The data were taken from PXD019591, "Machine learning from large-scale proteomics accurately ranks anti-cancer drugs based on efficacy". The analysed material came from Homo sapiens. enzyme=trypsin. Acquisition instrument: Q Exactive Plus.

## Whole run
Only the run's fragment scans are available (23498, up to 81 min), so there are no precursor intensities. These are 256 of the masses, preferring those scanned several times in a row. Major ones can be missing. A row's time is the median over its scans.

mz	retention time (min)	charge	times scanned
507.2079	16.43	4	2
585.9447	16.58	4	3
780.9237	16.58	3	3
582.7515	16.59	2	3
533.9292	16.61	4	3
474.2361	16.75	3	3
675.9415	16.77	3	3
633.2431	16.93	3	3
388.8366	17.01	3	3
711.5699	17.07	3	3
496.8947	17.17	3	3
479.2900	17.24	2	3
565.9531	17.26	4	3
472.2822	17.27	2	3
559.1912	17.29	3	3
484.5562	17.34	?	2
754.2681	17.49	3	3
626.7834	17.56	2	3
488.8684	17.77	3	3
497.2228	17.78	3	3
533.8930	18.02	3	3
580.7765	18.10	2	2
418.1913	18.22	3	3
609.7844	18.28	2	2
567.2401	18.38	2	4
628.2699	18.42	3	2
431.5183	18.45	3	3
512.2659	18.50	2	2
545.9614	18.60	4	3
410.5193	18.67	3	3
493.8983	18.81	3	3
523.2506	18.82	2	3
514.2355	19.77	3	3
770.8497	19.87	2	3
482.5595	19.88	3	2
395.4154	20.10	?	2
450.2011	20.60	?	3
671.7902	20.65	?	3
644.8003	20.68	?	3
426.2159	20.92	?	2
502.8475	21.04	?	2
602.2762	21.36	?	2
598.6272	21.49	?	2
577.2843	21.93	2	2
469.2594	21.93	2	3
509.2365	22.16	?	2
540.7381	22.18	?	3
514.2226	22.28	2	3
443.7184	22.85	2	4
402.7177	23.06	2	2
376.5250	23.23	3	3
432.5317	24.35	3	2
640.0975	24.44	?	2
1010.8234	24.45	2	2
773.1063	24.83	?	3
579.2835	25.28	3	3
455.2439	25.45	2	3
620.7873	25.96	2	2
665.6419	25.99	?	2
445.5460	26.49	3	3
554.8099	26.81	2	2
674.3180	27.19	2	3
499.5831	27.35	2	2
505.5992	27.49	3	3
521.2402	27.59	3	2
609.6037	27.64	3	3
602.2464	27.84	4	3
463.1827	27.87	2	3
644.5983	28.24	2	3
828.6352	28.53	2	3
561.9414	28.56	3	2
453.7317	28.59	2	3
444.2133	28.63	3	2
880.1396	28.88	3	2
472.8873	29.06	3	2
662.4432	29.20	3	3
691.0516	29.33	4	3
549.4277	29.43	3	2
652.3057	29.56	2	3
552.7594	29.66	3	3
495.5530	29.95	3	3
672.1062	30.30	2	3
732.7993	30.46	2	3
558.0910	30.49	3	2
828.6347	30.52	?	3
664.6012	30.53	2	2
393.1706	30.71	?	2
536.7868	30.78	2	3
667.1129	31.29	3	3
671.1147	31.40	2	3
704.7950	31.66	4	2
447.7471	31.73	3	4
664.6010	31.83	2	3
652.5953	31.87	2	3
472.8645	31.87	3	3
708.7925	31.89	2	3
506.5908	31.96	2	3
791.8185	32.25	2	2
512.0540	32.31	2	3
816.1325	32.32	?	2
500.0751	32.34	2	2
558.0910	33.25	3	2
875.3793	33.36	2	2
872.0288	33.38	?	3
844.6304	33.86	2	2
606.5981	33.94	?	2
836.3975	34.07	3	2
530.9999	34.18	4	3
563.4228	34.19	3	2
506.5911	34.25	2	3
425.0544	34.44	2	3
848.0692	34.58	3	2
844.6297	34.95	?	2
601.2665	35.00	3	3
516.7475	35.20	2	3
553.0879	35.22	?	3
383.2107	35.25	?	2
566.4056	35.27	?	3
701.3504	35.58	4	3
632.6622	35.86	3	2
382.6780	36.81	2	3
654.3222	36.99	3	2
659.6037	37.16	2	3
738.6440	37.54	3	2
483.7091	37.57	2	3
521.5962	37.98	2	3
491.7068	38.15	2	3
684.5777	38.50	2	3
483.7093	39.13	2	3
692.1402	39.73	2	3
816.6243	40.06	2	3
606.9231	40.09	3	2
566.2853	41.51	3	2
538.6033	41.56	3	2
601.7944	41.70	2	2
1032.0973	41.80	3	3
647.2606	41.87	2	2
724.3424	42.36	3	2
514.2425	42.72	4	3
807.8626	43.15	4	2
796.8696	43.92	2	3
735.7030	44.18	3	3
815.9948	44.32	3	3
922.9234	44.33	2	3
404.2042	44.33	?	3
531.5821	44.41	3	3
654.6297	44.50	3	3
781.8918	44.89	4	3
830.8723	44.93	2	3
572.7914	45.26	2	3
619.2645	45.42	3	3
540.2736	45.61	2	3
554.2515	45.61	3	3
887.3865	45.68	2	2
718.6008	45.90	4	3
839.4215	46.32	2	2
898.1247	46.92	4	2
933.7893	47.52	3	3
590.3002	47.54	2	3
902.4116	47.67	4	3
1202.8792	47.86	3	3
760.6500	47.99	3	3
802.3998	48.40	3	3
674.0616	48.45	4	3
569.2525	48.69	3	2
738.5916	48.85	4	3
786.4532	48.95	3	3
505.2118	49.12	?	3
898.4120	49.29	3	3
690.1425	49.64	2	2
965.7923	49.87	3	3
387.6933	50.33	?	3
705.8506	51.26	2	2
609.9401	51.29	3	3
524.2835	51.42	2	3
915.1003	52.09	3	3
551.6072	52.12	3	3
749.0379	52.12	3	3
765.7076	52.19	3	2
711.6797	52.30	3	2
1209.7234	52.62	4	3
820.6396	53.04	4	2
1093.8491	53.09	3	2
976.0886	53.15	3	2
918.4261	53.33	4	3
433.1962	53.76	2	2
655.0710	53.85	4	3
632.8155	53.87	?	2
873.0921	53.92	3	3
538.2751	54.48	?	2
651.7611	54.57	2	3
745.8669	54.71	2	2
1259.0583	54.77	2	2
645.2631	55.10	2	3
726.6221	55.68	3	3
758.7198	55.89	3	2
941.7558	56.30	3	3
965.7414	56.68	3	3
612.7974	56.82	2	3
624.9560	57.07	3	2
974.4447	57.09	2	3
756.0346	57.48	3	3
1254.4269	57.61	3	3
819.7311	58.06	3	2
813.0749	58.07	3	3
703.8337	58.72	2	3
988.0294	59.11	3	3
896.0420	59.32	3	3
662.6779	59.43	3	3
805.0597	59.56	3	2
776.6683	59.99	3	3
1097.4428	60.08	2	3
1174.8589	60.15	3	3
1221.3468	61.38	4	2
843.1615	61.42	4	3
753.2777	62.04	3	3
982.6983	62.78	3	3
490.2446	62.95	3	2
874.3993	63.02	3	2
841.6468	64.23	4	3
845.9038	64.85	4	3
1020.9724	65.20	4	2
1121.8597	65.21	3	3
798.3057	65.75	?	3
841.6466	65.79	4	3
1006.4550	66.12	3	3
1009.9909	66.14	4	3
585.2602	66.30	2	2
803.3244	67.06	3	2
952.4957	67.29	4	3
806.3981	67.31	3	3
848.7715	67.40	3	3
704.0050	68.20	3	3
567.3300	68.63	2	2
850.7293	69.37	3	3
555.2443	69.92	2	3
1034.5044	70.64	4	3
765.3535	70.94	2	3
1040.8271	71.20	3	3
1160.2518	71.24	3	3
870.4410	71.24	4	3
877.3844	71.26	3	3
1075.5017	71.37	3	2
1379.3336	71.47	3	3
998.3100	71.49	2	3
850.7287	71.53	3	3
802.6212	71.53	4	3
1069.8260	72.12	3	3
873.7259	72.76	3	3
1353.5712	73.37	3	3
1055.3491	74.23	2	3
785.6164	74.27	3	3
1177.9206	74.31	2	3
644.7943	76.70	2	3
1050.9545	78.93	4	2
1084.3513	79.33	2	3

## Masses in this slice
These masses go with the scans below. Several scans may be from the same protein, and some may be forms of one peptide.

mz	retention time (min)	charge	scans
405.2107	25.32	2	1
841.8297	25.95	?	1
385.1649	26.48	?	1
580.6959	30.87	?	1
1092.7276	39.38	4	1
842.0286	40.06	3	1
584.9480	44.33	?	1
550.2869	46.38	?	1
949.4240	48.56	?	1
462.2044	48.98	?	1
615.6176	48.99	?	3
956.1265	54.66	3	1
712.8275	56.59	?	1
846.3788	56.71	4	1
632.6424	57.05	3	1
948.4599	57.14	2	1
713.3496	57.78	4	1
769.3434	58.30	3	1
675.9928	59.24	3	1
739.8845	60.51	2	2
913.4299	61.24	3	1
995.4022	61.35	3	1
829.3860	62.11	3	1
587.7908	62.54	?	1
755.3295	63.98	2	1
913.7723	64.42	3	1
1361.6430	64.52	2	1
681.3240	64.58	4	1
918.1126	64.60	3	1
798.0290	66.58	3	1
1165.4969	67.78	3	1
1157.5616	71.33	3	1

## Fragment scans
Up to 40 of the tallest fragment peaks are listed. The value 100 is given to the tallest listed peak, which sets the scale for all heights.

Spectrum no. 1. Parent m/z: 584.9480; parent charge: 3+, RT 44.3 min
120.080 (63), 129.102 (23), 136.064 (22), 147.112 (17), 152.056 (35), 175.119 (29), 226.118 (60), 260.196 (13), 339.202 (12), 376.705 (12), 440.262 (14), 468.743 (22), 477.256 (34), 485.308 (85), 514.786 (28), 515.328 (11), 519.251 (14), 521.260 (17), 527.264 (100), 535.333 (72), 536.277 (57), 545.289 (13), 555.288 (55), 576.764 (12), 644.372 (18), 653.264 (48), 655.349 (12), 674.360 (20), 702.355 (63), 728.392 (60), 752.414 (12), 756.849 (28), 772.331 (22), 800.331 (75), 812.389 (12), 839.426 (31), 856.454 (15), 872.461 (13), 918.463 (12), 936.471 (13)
Putative peptide: TRS(+79.97)LDFPQNEPQIK [0.55] or T(+79.97)RSLDFPQNEPQIK [0.40]
The peaks do not settle the modification site.
Fragment ions (first sequence): 120.080 immonium F, 129.102 y1-H2O, 147.112 y1, 226.118 internal PQ, 260.196 y2, 339.202 internal PQI, 440.262 b4-H3PO4, 468.743 y8-NH3^2, 477.256 y8^2, 485.308 y4, 521.260 b9-H3PO4^2, 555.288 b5-H3PO4, 653.264 b5, 702.355 b6-H3PO4, 728.392 y6, 800.331 b6, 839.426 y7-NH3, 856.454 y7, 936.471 y8-NH3

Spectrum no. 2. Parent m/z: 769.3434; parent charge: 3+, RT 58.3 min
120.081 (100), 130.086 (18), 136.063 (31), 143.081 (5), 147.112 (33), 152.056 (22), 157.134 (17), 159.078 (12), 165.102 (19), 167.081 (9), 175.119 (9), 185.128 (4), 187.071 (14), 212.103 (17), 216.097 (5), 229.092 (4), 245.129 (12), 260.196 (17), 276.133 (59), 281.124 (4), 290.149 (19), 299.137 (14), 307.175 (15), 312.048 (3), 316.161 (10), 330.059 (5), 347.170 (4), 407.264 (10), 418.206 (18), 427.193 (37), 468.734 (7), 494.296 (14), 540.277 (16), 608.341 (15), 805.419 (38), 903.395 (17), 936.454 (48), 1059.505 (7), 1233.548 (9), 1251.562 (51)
Putative peptide: AAFQPNSQIGEEMS(+79.97)QNSFIK [0.99]
Fragment ions: 120.081 immonium F, 130.086 y1-NH3, 143.081 b2, 147.112 y1, 187.071 internal GE, 212.103 internal PN, 216.097 internal SQ, 260.196 y2, 276.133 internal FQ, 281.124 internal PNS-H2O, 290.149 b3, 299.137 internal PNS, 347.170 internal AFQ, 407.264 y3, 418.206 b4, 427.193 internal QPNS, 468.734 y8-H3PO4^2, 494.296 y4, 540.277 internal PNSQI, 608.341 y5, 805.419 y7-H3PO4, 903.395 y7, 936.454 y8-H3PO4, 1251.562 y11-H3PO4

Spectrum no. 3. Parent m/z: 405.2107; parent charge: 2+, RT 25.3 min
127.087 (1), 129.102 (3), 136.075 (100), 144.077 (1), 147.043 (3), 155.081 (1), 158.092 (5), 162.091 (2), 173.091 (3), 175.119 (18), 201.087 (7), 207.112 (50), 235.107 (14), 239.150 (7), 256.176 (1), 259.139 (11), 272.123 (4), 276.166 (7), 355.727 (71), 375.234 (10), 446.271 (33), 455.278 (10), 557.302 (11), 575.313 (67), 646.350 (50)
Putative peptide: YAEAVTR [0.99]
Fragment ions: 136.075 immonium Y, 158.092 y1-NH3, 173.091 internal AE-CO, 175.119 y1, 201.087 internal AE, 207.112 a2, 235.107 b2, 259.139 y2-NH3, 272.123 internal AEA, 276.166 y2, 375.234 y3, 446.271 y4, 557.302 y5-H2O, 575.313 y5, 646.350 y6

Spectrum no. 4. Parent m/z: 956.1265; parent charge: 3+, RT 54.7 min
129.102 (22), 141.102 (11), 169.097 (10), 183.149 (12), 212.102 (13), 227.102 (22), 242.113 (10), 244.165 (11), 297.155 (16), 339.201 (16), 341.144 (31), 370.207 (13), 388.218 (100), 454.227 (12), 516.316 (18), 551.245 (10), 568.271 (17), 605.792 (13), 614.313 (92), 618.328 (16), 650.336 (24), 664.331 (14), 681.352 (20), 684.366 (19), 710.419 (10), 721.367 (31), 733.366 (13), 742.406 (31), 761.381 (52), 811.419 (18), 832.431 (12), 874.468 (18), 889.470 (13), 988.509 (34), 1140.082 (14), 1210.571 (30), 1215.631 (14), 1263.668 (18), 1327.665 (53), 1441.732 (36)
Putative peptide: KVVGSM(+15.99)PTAGS(+79.97)AGSVPENLNLFPEPGSK [0.35] or KVVGSM(+15.99)PT(+79.97)AGSAGSVPENLNLFPEPGSK [0.30] or KVVGSM(+15.99)PTAGSAGS(+79.97)VPENLNLFPEPGSK [0.15]
The peaks do not settle the modification site.
Fragment ions (first sequence): 129.102 y1-H2O, 227.102 internal PE, 242.113 internal PGS, 341.144 internal PEN, 370.207 y4-H2O, 388.218 y4, 454.227 internal PENL, 568.271 internal PENLN, 614.313 y6, 618.328 b6, 664.331 b15-H3PO4^2, 681.352 internal PENLNL, 721.367 y13^2, 761.381 y7, 874.468 y8, 988.509 y9, 1215.631 y11, 1327.665 b15-H3PO4, 1441.732 y13

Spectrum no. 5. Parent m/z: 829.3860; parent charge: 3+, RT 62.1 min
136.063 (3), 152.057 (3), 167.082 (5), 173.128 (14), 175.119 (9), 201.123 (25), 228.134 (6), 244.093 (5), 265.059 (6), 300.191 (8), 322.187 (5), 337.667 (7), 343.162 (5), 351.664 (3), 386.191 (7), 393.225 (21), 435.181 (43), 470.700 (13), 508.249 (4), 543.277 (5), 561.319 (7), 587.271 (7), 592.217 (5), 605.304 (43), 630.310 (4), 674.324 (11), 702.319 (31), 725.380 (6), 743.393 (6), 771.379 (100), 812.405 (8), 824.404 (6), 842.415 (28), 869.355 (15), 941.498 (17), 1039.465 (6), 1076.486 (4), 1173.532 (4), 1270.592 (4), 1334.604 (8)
Putative peptide: SLVQDSLSTNSSDLVAPS(+79.97)PDAFR [0.99]
Fragment ions: 173.128 a2, 175.119 y1, 201.123 b2, 228.134 internal VQ, 244.093 internal QD, 265.059 internal PS(+79.97), 300.191 b3, 322.187 y2, 337.667 y6-H3PO4^2, 343.162 internal VQD, 386.191 y7-H3PO4^2, 393.225 y3, 435.181 y7^2, 470.700 y8^2, 508.249 y4, 543.277 b5, 605.304 y5, 630.310 b6, 674.324 y6-H3PO4, 725.380 b7-H2O, 743.393 b7, 771.379 y7-H3PO4, 842.415 y8-H3PO4, 869.355 y7, 1039.465 y9, 1334.604 b13

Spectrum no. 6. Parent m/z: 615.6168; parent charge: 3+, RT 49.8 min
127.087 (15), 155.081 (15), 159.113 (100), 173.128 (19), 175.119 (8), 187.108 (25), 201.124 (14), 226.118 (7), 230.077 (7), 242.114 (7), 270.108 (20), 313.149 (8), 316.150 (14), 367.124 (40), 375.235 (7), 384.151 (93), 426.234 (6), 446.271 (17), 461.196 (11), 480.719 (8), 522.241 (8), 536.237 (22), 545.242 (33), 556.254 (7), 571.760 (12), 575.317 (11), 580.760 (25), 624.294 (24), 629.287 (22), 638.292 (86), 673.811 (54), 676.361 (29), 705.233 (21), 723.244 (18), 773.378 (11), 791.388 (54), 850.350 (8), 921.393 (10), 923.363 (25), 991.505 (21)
Putative peptide: RGS(+79.97)GDTSISIDTEASIR [0.60] or RGSGDT(+79.97)SISIDTEASIR [0.20] or RGSGDTS(+79.97)ISIDTEASIR [0.20]
The peaks do not settle the modification site.
Fragment ions (first sequence): 175.119 y1, 316.150 internal SID, 375.235 y3, 446.271 y4, 575.317 y5, 676.361 y6, 723.244 b7-H2O, 773.378 y7-H2O, 791.388 y7, 923.363 b9-H2O, 991.505 y9

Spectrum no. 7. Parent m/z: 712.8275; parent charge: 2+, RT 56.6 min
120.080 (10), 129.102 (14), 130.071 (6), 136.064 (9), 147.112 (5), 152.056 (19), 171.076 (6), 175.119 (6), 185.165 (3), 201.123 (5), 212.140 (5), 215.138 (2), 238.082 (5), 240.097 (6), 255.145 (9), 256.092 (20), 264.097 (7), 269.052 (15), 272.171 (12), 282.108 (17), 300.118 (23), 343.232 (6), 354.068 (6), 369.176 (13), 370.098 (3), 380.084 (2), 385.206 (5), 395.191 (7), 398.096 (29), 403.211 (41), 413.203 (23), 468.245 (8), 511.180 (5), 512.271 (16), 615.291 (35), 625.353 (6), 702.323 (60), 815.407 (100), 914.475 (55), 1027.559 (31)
Putative peptide: ST(+79.97)ELVLSPDMPR [0.55] or S(+79.97)TELVLSPDMPR [0.45]
The peaks do not settle the modification site.
Fragment ions (first sequence): 171.076 b2-H3PO4, 175.119 y1, 201.123 internal LS, 255.145 y2-NH3, 269.052 b2, 272.171 y2, 300.118 b3-H3PO4, 370.098 a3, 380.084 b3-H2O, 398.096 b3, 403.211 y3, 413.203 b4-H3PO4, 511.180 b4, 512.271 b5-H3PO4, 615.291 y5, 625.353 b6-H3PO4, 702.323 y6, 815.407 y7, 914.475 y8, 1027.559 y9

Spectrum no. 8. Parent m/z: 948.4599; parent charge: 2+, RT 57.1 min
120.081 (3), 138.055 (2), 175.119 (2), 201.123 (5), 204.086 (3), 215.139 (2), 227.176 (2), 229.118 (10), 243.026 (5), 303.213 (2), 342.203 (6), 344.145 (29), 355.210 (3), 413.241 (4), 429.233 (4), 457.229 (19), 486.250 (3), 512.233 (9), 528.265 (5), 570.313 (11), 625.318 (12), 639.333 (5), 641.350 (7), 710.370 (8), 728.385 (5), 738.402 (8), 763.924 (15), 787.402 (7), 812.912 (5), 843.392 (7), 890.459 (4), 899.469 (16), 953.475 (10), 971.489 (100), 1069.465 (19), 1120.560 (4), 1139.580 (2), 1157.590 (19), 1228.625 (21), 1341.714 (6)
Putative peptide: DLDLLASVPSPSSSGS(+79.97)RK [0.30] or DLDLLASVPSPSSS(+79.97)GSRK [0.20] or DLDLLASVPSPSS(+79.97)SGSRK [0.20] or DLDLLASVPSPS(+79.97)SSGSRK [0.20]
The peaks do not settle the modification site.
Fragment ions (first sequence): 201.123 a2, 227.176 internal LL, 229.118 b2, 303.213 y2, 342.203 internal LDL, 344.145 b3, 413.241 internal DLLA, 429.233 a4, 457.229 b4, 486.250 y10-H3PO4^2, 570.313 b5, 641.350 b6, 710.370 b7-H2O, 728.385 b7, 787.402 y8-H3PO4, 899.469 p-H3PO4^2, 971.489 y10-H3PO4, 1069.465 y10, 1157.590 y12-H3PO4, 1228.625 y13-H3PO4, 1341.714 y14-H3PO4

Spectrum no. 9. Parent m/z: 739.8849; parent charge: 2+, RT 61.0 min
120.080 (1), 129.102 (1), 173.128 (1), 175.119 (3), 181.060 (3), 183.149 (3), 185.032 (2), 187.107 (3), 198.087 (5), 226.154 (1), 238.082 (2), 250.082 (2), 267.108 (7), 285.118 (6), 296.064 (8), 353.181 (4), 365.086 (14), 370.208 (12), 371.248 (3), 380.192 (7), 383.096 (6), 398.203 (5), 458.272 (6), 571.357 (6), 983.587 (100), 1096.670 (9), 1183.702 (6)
Putative peptide: S(+79.97)QSLPTTLLSPVR [0.99]
Fragment ions: 175.119 y1, 198.087 b2-H3PO4, 285.118 b3-H3PO4, 296.064 b2, 365.086 b3-H2O, 383.096 b3, 398.203 b4-H3PO4, 458.272 y4, 571.357 y5, 983.587 y9, 1096.670 y10, 1183.702 y11

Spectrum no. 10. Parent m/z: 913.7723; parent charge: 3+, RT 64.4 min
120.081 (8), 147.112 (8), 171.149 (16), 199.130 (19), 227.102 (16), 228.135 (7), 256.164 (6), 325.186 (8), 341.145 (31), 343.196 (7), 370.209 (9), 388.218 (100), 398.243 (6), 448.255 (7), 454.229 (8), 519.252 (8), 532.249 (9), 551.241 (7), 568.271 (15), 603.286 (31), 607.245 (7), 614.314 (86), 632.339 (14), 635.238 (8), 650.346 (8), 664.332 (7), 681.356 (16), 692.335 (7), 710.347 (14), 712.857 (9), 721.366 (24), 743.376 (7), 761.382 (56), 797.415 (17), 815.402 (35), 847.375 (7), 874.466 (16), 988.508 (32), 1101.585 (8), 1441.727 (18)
Putative peptide: VVGSM(+15.99)PTAGSAGS(+79.97)VPENLNLFPEPGSK as its M+1 isotope [0.35] or VVGSM(+15.99)PTAGS(+79.97)AGSVPENLNLFPEPGSK as its M+1 isotope [0.30] or VVGSM(+15.99)PT(+79.97)AGSAGSVPENLNLFPEPGSK as its M+1 isotope [0.15] or VVGS(+79.97)M(+15.99)PTAGSAGSVPENLNLFPEPGSK as its M+1 isotope [0.05]
The peaks do not settle the modification site.
Fragment ions (first sequence): 120.081 immonium F, 147.112 y1, 171.149 a2, 227.102 internal PE, 228.135 internal NL, 256.164 b3, 325.186 b4-H2O, 341.145 internal PEN, 343.196 b4, 370.209 y4-H2O, 388.218 y4, 454.229 internal PENL, 568.271 internal PENLN, 614.314 y6, 664.332 y12-NH3^2, 681.356 internal PENLNL, 712.857 y13-NH3^2, 721.366 y13^2, 743.376 y7-H2O, 761.382 y7, 874.466 y8, 988.508 y9, 1101.585 y10, 1441.727 y13

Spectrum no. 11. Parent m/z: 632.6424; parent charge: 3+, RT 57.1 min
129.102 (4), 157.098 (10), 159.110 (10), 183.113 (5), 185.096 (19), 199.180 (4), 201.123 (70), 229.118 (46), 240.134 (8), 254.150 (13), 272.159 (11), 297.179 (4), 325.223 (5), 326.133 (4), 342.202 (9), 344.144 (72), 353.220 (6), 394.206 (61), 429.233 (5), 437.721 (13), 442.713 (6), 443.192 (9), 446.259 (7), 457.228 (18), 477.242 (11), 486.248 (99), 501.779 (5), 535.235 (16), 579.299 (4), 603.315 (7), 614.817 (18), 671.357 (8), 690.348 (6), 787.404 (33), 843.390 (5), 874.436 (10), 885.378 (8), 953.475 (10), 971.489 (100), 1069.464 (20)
Putative peptide: DLDLLASVPSPSSSGS(+79.97)RK [0.35] or DLDLLASVPSPSSS(+79.97)GSRK [0.25] or DLDLLASVPSPSS(+79.97)SGSRK [0.25] or DLDLLASVPSPS(+79.97)SSGSRK [0.10]
The peaks do not settle the modification site.
Fragment ions (first sequence): 129.102 y1-H2O, 201.123 a2, 229.118 b2, 254.150 internal LAS-H2O, 272.159 internal LAS, 326.133 b3-H2O, 342.202 internal LDL, 344.144 b3, 394.206 y8-H3PO4^2, 429.233 a4, 437.721 y9-H3PO4^2, 443.192 y8^2, 457.228 b4, 486.248 y10-H3PO4^2, 535.235 y10^2, 579.299 y12-H3PO4^2, 603.315 y6-H3PO4, 614.817 y13-H3PO4^2, 671.357 y14-H3PO4^2, 690.348 y7-H3PO4, 787.404 y8-H3PO4, 874.436 y9-H3PO4, 885.378 y8, 971.489 y10-H3PO4, 1069.464 y10

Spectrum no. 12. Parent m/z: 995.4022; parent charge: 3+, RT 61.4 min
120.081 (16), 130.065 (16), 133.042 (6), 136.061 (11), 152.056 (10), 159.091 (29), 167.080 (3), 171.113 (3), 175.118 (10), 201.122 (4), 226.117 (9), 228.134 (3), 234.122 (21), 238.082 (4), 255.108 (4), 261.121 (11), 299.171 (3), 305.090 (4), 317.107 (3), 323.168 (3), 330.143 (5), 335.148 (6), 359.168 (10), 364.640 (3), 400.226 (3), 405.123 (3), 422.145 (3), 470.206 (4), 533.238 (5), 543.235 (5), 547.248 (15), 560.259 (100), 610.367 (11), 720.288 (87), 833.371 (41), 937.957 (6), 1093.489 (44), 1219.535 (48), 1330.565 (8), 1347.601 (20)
Putative peptide: NFC(+57.02)GSC(+57.02)LNETWAVQGS(+79.97)PYLC(+57.02)PQC(+57.02)R [0.90]
Fragment ions: 120.081 immonium F, 133.042 immonium C(cam), 159.091 immonium W, 171.113 internal AV, 175.118 y1, 226.117 internal PQ, 228.134 internal LN, 234.122 a2, 261.121 internal PY, 299.171 internal AVQ, 305.090 internal C(+57.02)GS, 335.148 y2, 359.168 internal TWA, 405.123 b3-NH3, 422.145 b3, 543.235 y4-NH3, 547.248 y8^2, 560.259 y4, 720.288 y5, 833.371 y6, 1093.489 y8, 1219.535 y10-H3PO4

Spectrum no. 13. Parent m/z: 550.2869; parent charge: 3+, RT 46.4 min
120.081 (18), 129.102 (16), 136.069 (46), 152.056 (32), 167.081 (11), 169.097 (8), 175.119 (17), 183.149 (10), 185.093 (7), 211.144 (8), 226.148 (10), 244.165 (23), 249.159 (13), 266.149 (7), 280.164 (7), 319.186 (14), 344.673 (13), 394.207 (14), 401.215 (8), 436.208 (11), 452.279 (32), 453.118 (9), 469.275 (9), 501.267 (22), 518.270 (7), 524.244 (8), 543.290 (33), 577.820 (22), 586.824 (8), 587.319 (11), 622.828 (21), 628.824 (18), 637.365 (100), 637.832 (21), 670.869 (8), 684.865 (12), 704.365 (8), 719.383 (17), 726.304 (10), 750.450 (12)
Putative peptide: LPS(+79.97)VPSTHLPAGPAPK [0.60] or LPSVPS(+79.97)THLPAGPAPK [0.30] or LPSVPST(+79.97)HLPAGPAPK [0.10]
The peaks do not settle the modification site.
Fragment ions (first sequence): 129.102 y1-H2O, 183.149 a2, 211.144 b2, 244.165 y2, 266.149 internal PAP, 280.164 b3-H3PO4, 319.186 y7^2, 394.207 internal PAGPA, 401.215 b8-H3PO4^2, 469.275 y5, 577.820 y12-H2O^2, 586.824 y12^2, 637.365 y7, 670.869 y14-H3PO4^2, 750.450 y8

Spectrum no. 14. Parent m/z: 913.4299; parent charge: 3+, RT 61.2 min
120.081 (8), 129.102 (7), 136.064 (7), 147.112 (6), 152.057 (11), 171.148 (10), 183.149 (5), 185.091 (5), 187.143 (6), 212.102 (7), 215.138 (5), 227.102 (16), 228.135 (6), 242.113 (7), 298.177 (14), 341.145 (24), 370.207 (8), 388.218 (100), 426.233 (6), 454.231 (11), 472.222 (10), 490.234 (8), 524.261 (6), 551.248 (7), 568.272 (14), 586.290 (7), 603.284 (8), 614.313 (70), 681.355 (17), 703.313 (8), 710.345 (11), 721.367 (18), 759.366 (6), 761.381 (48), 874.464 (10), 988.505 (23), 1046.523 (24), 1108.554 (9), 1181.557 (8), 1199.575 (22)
Putative peptide: VVGSM(+15.99)PTAGSAGS(+79.97)VPENLNLFPEPGSK [0.55] or VVGSM(+15.99)PTAGS(+79.97)AGSVPENLNLFPEPGSK [0.30]
The peaks do not settle the modification site.
Fragment ions (first sequence): 120.081 immonium F, 129.102 y1-H2O, 147.112 y1, 171.148 a2, 227.102 internal PE, 228.135 internal NL, 242.113 internal PGS, 341.145 internal PEN, 370.207 y4-H2O, 388.218 y4, 426.233 b5-CH4SO, 454.231 internal PENL, 472.222 b5-H2O, 490.234 b5, 568.272 internal PENLN, 614.313 y6, 681.355 internal PENLNL, 721.367 y13^2, 759.366 b8, 761.381 y7, 874.464 y8, 988.505 y9, 1199.575 b14-H3PO4

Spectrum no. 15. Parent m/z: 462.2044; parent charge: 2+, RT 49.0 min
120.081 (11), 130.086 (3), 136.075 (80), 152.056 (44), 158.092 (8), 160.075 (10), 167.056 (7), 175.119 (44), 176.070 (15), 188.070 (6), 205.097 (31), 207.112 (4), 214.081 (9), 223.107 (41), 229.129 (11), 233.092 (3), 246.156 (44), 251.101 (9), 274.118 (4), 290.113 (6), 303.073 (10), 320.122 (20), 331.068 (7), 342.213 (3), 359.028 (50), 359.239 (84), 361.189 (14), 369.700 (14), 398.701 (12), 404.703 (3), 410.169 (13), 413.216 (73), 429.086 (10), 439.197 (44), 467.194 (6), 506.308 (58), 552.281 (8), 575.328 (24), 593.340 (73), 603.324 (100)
Putative peptide: S(+79.97)YSFIAR [0.95]
Fragment ions: 120.081 immonium F, 136.075 immonium Y, 158.092 y1-NH3, 175.119 y1, 223.107 internal YS-CO, 229.129 y2-NH3, 233.092 b2-H3PO4, 246.156 y2, 251.101 internal YS, 303.073 a2, 320.122 b3-H3PO4, 331.068 b2, 342.213 y3-NH3, 359.239 y3, 369.700 y6-H2O^2, 413.216 p-H3PO4^2, 467.194 b4-H3PO4, 506.308 y4, 575.328 y5-H2O, 593.340 y5

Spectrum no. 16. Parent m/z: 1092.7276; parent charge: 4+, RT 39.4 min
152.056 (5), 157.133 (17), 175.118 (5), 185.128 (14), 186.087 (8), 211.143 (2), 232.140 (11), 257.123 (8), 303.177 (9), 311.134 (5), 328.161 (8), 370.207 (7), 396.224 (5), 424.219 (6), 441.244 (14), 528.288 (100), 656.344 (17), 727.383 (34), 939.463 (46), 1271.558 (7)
Putative peptide: unassigned

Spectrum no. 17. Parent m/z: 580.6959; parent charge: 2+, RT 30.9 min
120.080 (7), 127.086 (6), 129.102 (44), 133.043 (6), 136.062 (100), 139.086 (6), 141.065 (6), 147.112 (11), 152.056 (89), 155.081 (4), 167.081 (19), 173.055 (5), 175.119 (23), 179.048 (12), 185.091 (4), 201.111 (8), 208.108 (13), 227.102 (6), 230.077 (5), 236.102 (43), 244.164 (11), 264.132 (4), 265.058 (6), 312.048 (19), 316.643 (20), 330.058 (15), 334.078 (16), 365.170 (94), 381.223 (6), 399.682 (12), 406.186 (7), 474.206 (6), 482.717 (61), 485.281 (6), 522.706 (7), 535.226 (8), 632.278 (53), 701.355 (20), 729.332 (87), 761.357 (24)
Putative peptide: S(+79.97)PS(+79.97)PPEAC(+57.02)R [0.99]
Fragment ions: 133.043 immonium C(cam), 167.081 b2-H3PO4, 175.119 y1, 265.058 b2, 316.643 y5^2, 334.078 b3-H3PO4, 365.170 y6^2, 399.682 y7-H3PO4^2, 406.186 y3, 535.226 y4, 632.278 y5, 729.332 y6

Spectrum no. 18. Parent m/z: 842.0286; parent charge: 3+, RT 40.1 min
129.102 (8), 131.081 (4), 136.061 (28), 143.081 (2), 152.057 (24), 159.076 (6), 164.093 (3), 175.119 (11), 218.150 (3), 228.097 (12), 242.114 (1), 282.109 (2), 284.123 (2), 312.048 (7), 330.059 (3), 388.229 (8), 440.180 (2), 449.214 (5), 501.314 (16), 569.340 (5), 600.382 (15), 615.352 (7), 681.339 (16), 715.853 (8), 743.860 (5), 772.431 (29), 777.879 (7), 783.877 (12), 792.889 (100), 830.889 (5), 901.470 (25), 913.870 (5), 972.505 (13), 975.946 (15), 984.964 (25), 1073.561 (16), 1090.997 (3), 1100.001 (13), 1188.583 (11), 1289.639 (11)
Putative peptide: SAS(+79.97)TESGFHNHTDTAEGDVIAAAR [0.70] or SASTES(+79.97)GFHNHTDTAEGDVIAAAR [0.10] or SAST(+79.97)ESGFHNHTDTAEGDVIAAAR [0.10] or S(+79.97)ASTESGFHNHTDTAEGDVIAAAR [0.05]
The peaks do not settle the modification site.
Fragment ions (first sequence): 131.081 a2, 143.081 internal AA, 159.076 b2, 175.119 y1, 228.097 b3-H3PO4, 388.229 y4, 501.314 y5, 600.382 y6, 772.431 y8, 830.889 y16-NH3^2, 901.470 y9, 913.870 b18-H3PO4^2, 972.505 y10, 975.946 y19-H2O^2, 984.964 y19^2, 1073.561 y11, 1100.001 y21^2, 1188.583 y12, 1289.639 y13

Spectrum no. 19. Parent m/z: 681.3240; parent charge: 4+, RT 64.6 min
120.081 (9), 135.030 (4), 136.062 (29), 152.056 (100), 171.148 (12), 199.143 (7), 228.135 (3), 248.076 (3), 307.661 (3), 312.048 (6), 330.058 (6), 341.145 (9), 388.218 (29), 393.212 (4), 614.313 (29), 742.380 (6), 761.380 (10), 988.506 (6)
Putative peptide: VVGSMPTAGSAGS(+79.97)VPENLNLFPEPGSK [0.20] or VVGS(+79.97)MPTAGSAGSVPENLNLFPEPGSK [0.15] or VVGSMPTAGS(+79.97)AGSVPENLNLFPEPGSK [0.15] or VVGSMPT(+79.97)AGSAGSVPENLNLFPEPGSK [0.05]
The peaks do not settle the modification site.
Fragment ions (first sequence): 120.081 immonium F, 171.148 a2, 199.143 b2, 307.661 y6^2, 341.145 internal PEN, 388.218 y4, 614.313 y6, 761.380 y7, 988.506 y9

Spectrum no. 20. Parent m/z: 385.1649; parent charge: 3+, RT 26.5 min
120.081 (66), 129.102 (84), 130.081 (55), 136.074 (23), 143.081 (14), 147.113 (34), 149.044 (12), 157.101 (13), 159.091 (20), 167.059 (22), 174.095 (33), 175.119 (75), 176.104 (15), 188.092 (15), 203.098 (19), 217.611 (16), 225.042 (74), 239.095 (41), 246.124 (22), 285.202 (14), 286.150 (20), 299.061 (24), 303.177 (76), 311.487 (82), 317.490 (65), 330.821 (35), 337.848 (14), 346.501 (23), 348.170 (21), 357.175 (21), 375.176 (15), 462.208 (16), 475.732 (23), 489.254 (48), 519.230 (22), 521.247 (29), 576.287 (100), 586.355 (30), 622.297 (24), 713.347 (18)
Putative peptide: S(+79.97)TTAHSWQR [0.45] or ST(+79.97)TAHSWQR [0.40] or STT(+79.97)AHSWQR [0.15]
The peaks do not settle the modification site.
Fragment ions (first sequence): 159.091 immonium W, 175.119 y1, 286.150 y2-NH3, 303.177 y2, 348.170 y5-H2O^2, 357.175 y5^2, 489.254 y3, 576.287 y4, 713.347 y5

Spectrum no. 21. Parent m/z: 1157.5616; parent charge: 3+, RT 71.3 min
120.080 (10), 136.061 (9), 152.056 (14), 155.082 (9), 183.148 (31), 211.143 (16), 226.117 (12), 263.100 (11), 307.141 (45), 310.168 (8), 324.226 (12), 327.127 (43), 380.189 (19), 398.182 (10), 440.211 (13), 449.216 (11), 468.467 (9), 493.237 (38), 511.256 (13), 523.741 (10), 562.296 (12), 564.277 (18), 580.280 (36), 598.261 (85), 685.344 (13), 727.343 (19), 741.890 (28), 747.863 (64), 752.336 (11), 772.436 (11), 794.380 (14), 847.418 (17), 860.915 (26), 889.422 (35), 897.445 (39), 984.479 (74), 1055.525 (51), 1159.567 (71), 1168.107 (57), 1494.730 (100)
Putative peptide: M(+15.99)HLAEPGPQS(+79.97)LPLLLGPEPNDLASGLYASVC(+57.02)K [0.99]
Fragment ions: 155.082 internal PG, 183.148 internal LP-CO, 211.143 internal LP, 226.117 internal PQ, 307.141 y2, 324.226 internal LPL, 327.127 internal PND, 380.189 internal PGPQ, 398.182 b3, 440.211 internal PNDL, 493.237 y4, 523.741 b10-H3PO4^2, 564.277 y5, 580.280 b11-H3PO4^2, 598.261 b5, 685.344 b13-H3PO4^2, 727.343 y6, 741.890 b14-H3PO4^2, 747.863 y14^2, 752.336 b7, 847.418 b15^2, 860.915 y16^2, 889.422 y17^2, 897.445 y8, 984.479 y9, 1055.525 y10, 1494.730 y14

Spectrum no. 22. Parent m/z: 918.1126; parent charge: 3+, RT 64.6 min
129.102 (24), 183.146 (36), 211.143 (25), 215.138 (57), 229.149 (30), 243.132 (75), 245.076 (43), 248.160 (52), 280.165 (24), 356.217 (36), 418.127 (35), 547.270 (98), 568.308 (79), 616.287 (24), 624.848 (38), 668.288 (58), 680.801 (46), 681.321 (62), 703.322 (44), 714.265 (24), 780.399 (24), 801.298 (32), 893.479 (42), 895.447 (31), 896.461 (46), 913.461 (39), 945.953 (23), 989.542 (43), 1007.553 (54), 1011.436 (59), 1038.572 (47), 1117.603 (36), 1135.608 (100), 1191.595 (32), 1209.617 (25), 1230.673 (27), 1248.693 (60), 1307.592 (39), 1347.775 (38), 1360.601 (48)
Putative peptide: ELLVSQHTVQLVGGLS(+79.97)PLSS(+79.97)PSDTK [0.90]
Fragment ions: 129.102 y1-H2O, 211.143 internal PL, 215.138 a2, 243.132 b2, 248.160 y2, 356.217 b3, 547.270 y5, 568.308 b10^2, 616.287 y6-H3PO4, 624.848 b11^2, 703.322 y7-H3PO4, 714.265 y6, 801.298 y7, 913.461 y9-H3PO4, 989.542 b9-H2O, 1007.553 b9, 1011.436 y9, 1117.603 b10-H2O, 1135.608 b10, 1230.673 b11-H2O, 1248.693 b11, 1307.592 y13-H3PO4

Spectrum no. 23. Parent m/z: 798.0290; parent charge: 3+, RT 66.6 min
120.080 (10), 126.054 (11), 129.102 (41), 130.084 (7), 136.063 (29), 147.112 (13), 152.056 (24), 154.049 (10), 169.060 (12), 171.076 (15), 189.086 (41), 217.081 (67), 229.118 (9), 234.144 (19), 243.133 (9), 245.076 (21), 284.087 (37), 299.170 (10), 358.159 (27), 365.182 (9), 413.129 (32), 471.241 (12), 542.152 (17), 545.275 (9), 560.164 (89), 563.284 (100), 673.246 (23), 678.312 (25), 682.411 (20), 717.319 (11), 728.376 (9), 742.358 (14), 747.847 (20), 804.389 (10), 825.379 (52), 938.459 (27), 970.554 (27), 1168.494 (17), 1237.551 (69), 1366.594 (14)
Putative peptide: SEIDELIKEPS(+79.97)VDDYMGMIK [0.90]
Fragment ions: 129.102 y1-H2O, 147.112 y1, 189.086 a2, 217.081 b2, 358.159 internal EID, 471.241 internal IDEL, 742.358 y6, 747.847 y13-H3PO4^2, 804.389 y14-H3PO4^2, 1237.551 y11-H3PO4, 1366.594 y12-H3PO4

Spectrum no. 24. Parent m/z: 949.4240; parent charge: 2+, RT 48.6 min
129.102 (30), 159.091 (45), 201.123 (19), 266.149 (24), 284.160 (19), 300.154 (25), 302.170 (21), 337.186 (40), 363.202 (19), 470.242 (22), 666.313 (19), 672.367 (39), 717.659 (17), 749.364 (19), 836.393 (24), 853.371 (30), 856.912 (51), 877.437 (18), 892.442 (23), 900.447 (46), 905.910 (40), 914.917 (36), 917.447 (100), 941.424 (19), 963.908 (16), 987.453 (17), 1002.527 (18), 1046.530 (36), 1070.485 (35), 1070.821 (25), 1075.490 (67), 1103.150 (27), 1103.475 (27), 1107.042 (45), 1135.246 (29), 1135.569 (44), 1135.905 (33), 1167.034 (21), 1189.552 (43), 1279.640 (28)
Putative peptide: KDIFGDM(+15.99)GDSGGPLAC(+57.02)NK [0.60]
Fragment ions: 129.102 y1-H2O, 1075.490 y11

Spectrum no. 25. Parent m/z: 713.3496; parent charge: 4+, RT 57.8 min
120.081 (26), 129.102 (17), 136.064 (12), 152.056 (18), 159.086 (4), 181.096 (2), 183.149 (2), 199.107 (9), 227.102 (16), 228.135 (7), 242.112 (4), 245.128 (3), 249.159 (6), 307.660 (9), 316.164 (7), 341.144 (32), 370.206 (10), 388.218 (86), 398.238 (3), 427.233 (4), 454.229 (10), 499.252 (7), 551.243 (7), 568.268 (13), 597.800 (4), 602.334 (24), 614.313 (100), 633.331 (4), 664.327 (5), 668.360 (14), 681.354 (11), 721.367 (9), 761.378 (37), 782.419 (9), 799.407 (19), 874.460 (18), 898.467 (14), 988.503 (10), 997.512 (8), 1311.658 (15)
Putative peptide: KVVGSMPT(+79.97)AGSAGSVPENLNLFPEPGSK [0.40] or KVVGSMPTAGSAGS(+79.97)VPENLNLFPEPGSK [0.35] or KVVGSMPTAGS(+79.97)AGSVPENLNLFPEPGSK [0.10]
The peaks do not settle the modification site.
Fragment ions (first sequence): 120.081 immonium F, 129.102 y1-H2O, 199.107 internal PE-CO, 227.102 internal PE, 228.135 internal NL, 242.112 internal PGS, 245.128 internal FP, 307.660 y6^2, 341.144 internal PEN, 370.206 y4-H2O, 388.218 y4, 427.233 b9-H3PO4^2, 454.229 internal PENL, 499.252 y5-H2O, 568.268 internal PENLN, 602.334 b6, 614.313 y6, 664.327 y12-NH3^2, 681.354 internal PENLNL, 721.367 y13^2, 761.378 y7, 782.419 b8-H3PO4, 874.460 y8, 988.503 y9, 997.512 b11-H3PO4, 1311.658 b15-H3PO4

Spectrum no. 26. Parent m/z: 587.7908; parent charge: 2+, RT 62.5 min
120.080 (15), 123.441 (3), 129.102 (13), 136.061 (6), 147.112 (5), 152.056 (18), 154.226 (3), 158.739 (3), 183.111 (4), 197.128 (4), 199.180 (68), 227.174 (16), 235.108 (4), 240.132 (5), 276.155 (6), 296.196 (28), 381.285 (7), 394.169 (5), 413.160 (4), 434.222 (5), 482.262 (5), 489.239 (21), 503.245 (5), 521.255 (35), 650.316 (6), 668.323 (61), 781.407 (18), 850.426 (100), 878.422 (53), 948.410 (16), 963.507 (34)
Putative peptide: IIS(+79.97)IFSGTEK [0.99]
Fragment ions: 120.080 immonium F, 129.102 y1-H2O, 147.112 y1, 199.180 a2, 227.174 b2, 235.108 internal FS, 276.155 y2, 296.196 b3-H3PO4, 394.169 b3, 434.222 y4, 482.262 y9-H3PO4^2, 503.245 y5-H2O, 521.255 y5, 650.316 y6-H2O, 668.323 y6, 781.407 y7, 850.426 y8-H3PO4, 948.410 y8, 963.507 y9-H3PO4

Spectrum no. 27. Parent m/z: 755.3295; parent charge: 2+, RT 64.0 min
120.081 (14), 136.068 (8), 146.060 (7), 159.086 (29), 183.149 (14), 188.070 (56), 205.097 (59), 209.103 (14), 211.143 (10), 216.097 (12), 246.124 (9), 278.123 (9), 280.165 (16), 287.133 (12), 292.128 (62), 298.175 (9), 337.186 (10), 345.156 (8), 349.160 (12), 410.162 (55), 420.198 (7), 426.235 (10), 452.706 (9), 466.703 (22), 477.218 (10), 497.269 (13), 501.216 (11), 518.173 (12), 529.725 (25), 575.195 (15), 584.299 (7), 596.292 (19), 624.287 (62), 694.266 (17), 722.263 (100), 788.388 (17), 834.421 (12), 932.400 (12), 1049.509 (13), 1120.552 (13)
Putative peptide: HAS(+79.97)AAGFPLSGAASW [0.99]
Fragment ions: 120.081 immonium F, 183.149 internal PL-CO, 205.097 y1, 209.103 b2, 211.143 internal PL, 216.097 internal SGA, 278.123 b3-H3PO4, 280.165 internal PLS-H2O, 287.133 internal SGAA, 292.128 y2, 298.175 internal PLS, 345.156 y3-H2O, 349.160 b4-H3PO4, 410.162 b8^2, 420.198 b5-H3PO4, 426.235 internal PLSGA, 466.703 b9^2, 477.218 b6-H3PO4, 497.269 internal PLSGAA, 501.216 b10-H2O^2, 518.173 b5, 529.725 b11-H2O^2, 575.195 b6, 624.287 b7-H3PO4, 694.266 a7, 722.263 b7, 788.388 y8, 834.421 b9-H3PO4, 932.400 b9, 1049.509 b12-H3PO4, 1120.552 b13-H3PO4

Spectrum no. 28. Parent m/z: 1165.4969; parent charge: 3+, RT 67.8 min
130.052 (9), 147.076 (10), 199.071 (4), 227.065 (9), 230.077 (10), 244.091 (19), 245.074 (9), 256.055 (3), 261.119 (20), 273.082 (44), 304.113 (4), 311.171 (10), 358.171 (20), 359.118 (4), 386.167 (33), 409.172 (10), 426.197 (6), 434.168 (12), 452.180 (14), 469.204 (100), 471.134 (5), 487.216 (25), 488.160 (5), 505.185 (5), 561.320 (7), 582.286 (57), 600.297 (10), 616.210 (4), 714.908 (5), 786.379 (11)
Putative peptide: (+43.01)-DNLTLWTSDMQGDGEEQNKEALQDVEDENQ [0.40]
Fragment ions: 130.052 y1-NH3, 147.076 y1, 227.065 internal ED-H2O, 230.077 internal GDG, 244.091 y2-NH3, 245.074 internal ED, 256.055 b2-NH3, 261.119 y2, 273.082 b2, 304.113 internal TSD, 358.171 a3, 359.118 internal DEN, 386.167 b3, 469.204 b4-H2O, 487.216 b4, 488.160 y4-NH3, 505.185 y4, 582.286 b5-H2O, 600.297 b5, 786.379 b6

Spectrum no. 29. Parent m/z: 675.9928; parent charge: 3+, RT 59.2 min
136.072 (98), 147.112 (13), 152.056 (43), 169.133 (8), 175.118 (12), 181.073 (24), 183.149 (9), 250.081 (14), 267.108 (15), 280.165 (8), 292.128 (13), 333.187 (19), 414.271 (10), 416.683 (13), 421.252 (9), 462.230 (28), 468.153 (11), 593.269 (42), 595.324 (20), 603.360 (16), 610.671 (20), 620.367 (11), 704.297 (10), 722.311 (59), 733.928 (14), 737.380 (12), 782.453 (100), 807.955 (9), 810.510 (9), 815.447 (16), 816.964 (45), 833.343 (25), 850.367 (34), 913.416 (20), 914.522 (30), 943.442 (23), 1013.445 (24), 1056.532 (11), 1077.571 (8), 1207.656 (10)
Putative peptide: S(+79.97)QS(+79.97)PINC(+57.02)IRPSVLGPLK [0.90]
Fragment ions: 147.112 y1, 414.271 y4, 620.367 y11^2, 733.928 y13^2, 782.453 y14^2, 810.510 y8, 816.964 y15-H3PO4^2

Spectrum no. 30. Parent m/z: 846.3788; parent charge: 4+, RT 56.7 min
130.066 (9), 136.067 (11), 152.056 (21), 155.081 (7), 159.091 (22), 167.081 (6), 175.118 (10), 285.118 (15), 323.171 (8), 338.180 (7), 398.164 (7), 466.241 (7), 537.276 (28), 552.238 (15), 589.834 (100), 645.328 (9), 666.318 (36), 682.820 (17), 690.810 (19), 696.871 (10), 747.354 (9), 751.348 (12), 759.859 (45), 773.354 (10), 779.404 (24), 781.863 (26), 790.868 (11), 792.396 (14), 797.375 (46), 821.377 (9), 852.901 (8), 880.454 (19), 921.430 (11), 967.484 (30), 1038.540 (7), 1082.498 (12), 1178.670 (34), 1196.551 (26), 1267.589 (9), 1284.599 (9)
Putative peptide: S(+79.97)PTTSPIYHNGQDLSWPGPANDSTLEAQYR [0.80] or SPTTS(+79.97)PIYHNGQDLSWPGPANDSTLEAQYR [0.15]
The peaks do not settle the modification site.
Fragment ions (first sequence): 155.081 internal PG, 159.091 immonium W, 167.081 b2-H3PO4, 175.118 y1, 323.171 internal PGPA, 338.180 y2, 398.164 internal PAND, 466.241 y3, 537.276 y4, 552.238 internal PGPAND, 666.318 y5, 682.820 y12^2, 690.810 b13-H3PO4^2, 747.354 b14-H3PO4^2, 751.348 y14-NH3^2, 759.859 y14^2, 779.404 y6, 790.868 b15-H3PO4^2, 852.901 y15^2, 880.454 y7, 967.484 y8, 1082.498 y9, 1196.551 y10, 1267.589 y11

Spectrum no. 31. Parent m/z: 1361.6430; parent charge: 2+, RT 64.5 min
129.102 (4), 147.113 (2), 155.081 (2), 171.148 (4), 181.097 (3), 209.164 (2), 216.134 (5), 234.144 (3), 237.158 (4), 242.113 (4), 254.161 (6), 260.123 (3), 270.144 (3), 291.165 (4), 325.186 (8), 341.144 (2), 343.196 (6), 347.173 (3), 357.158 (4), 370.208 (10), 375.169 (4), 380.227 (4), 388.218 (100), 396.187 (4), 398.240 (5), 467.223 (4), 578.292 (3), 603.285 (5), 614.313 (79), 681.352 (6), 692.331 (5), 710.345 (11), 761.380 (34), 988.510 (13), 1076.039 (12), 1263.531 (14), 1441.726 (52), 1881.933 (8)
Putative peptide: VVGSMPTAGS(+79.97)AGSVPENLNLFPEPGSK [0.55] or VVGSMPTAGSAGS(+79.97)VPENLNLFPEPGSK [0.20] or VVGSMPT(+79.97)AGSAGSVPENLNLFPEPGSK [0.10]
The peaks do not settle the modification site.
Fragment ions (first sequence): 129.102 y1-H2O, 147.113 y1, 155.081 internal PG, 171.148 a2, 216.134 y2-H2O, 234.144 y2, 242.113 internal PGS, 270.144 internal PTA, 291.165 y3, 325.186 b4-H2O, 341.144 internal PEN, 343.196 b4, 370.208 y4-H2O, 375.169 internal VGSM, 388.218 y4, 614.313 y6, 681.352 internal PENLNL, 761.380 y7, 988.510 y9, 1076.039 y22-H3PO4^2, 1263.531 b14-H2O, 1441.726 y13, 1881.933 y19-H3PO4

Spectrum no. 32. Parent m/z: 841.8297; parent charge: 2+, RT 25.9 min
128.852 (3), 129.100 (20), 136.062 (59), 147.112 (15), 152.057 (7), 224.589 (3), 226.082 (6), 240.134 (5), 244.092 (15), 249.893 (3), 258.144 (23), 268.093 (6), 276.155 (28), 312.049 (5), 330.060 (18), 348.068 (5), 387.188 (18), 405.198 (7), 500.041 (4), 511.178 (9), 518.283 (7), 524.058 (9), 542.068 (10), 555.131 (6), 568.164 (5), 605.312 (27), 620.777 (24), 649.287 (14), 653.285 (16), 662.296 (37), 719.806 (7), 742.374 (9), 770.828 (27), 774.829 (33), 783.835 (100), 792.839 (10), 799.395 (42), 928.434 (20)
Putative peptide: AGDTS(+79.97)DQEGHSLEEK [0.90] or AGDT(+79.97)SDQEGHSLEEK [0.05]
The peaks do not settle the modification site.
Fragment ions (first sequence): 129.100 y1-H2O, 147.112 y1, 226.082 b3-H2O, 244.092 b3, 258.144 y2-H2O, 276.155 y2, 387.188 y3-H2O, 405.198 y3, 518.283 y4, 605.312 y5, 620.777 y11-H3PO4^2, 742.374 y6, 792.839 p-H3PO4^2, 799.395 y7, 928.434 y8

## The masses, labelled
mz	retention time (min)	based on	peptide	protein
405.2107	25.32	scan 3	YAEAVTR	PGK1
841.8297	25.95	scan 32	AGDTS(+79.97)DQEGHSLEEK (site uncertain)	ELF4
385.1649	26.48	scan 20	S(+79.97)TTAHSWQR (site uncertain)	GPATCH8
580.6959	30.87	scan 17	S(+79.97)PS(+79.97)PPEAC(+57.02)R	IRF8
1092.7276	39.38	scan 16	unknown	-
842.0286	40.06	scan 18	SAS(+79.97)TESGFHNHTDTAEGDVIAAAR (site uncertain)	APBA1
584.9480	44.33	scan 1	TRS(+79.97)LDFPQNEPQIK (site uncertain)	SRFBP1
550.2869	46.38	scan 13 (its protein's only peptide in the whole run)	LPS(+79.97)VPSTHLPAGPAPK (site uncertain)	CHMP4A (rests on one peptide)
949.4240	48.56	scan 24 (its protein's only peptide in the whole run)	KDIFGDM(+15.99)GDSGGPLAC(+57.02)NK (uncertain)	PRSS21, if the peptide is right (rests on one peptide)
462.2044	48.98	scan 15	S(+79.97)YSFIAR	CHERP
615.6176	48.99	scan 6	RGS(+79.97)GDTSISIDTEASIR (site uncertain)	LRRFIP1
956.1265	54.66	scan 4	KVVGSM(+15.99)PTAGS(+79.97)AGSVPENLNLFPEPGSK (site uncertain)	SMAP2
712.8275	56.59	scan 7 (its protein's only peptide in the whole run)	ST(+79.97)ELVLSPDMPR (site uncertain)	RB1CC1 (rests on one peptide)
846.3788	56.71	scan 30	S(+79.97)PTTSPIYHNGQDLSWPGPANDSTLEAQYR (site uncertain)	DOK3
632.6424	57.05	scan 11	DLDLLASVPSPSSSGS(+79.97)RK (site uncertain)	SMAP2
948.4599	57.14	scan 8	DLDLLASVPSPSSSGS(+79.97)RK (site uncertain)	SMAP2
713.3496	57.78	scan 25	KVVGSMPT(+79.97)AGSAGSVPENLNLFPEPGSK (site uncertain)	SMAP2
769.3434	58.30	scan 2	AAFQPNSQIGEEMS(+79.97)QNSFIK	ACIN1
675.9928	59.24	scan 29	S(+79.97)QS(+79.97)PINC(+57.02)IRPSVLGPLK	PABIR1
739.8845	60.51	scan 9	S(+79.97)QSLPTTLLSPVR	ITPRID2
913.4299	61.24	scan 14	VVGSM(+15.99)PTAGSAGS(+79.97)VPENLNLFPEPGSK (site uncertain)	SMAP2
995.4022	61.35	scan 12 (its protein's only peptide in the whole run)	NFC(+57.02)GSC(+57.02)LNETWAVQGS(+79.97)PYLC(+57.02)PQC(+57.02)R	TRIM25 (rests on one peptide)
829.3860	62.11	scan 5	SLVQDSLSTNSSDLVAPS(+79.97)PDAFR	TP53BP1
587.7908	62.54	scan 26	IIS(+79.97)IFSGTEK	PAK2
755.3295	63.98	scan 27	HAS(+79.97)AAGFPLSGAASW	ARHGAP45
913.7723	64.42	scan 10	VVGSM(+15.99)PTAGSAGS(+79.97)VPENLNLFPEPGSK as its M+1 isotope (site uncertain)	SMAP2
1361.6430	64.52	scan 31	VVGSMPTAGS(+79.97)AGSVPENLNLFPEPGSK (site uncertain)	SMAP2
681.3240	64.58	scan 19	VVGSMPTAGSAGS(+79.97)VPENLNLFPEPGSK (only a guess)	SMAP2, if the peptide is right
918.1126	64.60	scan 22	ELLVSQHTVQLVGGLS(+79.97)PLSS(+79.97)PSDTK	ACIN1
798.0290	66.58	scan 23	SEIDELIKEPS(+79.97)VDDYMGMIK	IRF8
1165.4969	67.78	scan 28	(+43.01)-DNLTLWTSDMQGDGEEQNKEALQDVEDENQ (only a guess)	YWHAE, if the peptide is right
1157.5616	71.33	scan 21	M(+15.99)HLAEPGPQS(+79.97)LPLLLGPEPNDLASGLYASVC(+57.02)K	DOK3

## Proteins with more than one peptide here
- Scans 2 and 22: 2 peptides of Apoptotic chromatin condensation inducer in the nucleus (ACIN1, Q9UKV3). These scans cover residues 119-138 and 463-487 of its 1341 residues.
- Scans 4, 8, 10, 11, 14, 25 and 31: 3 peptides of Stromal membrane-associated protein 2 (SMAP2, Q8WU79). These scans cover residues 210-254 of its 429 residues. Scan 19 may belong here too.
- Scans 17 and 23: 2 peptides of Interferon regulatory factor 8 (IRF8, Q02556). These scans cover residues 141-160 and 162-170 of its 426 residues.
- Scans 21 and 30: 2 peptides of Docking protein 3 (DOK3, Q7L591). These scans cover residues 355-386 and 425-454 of its 496 residues.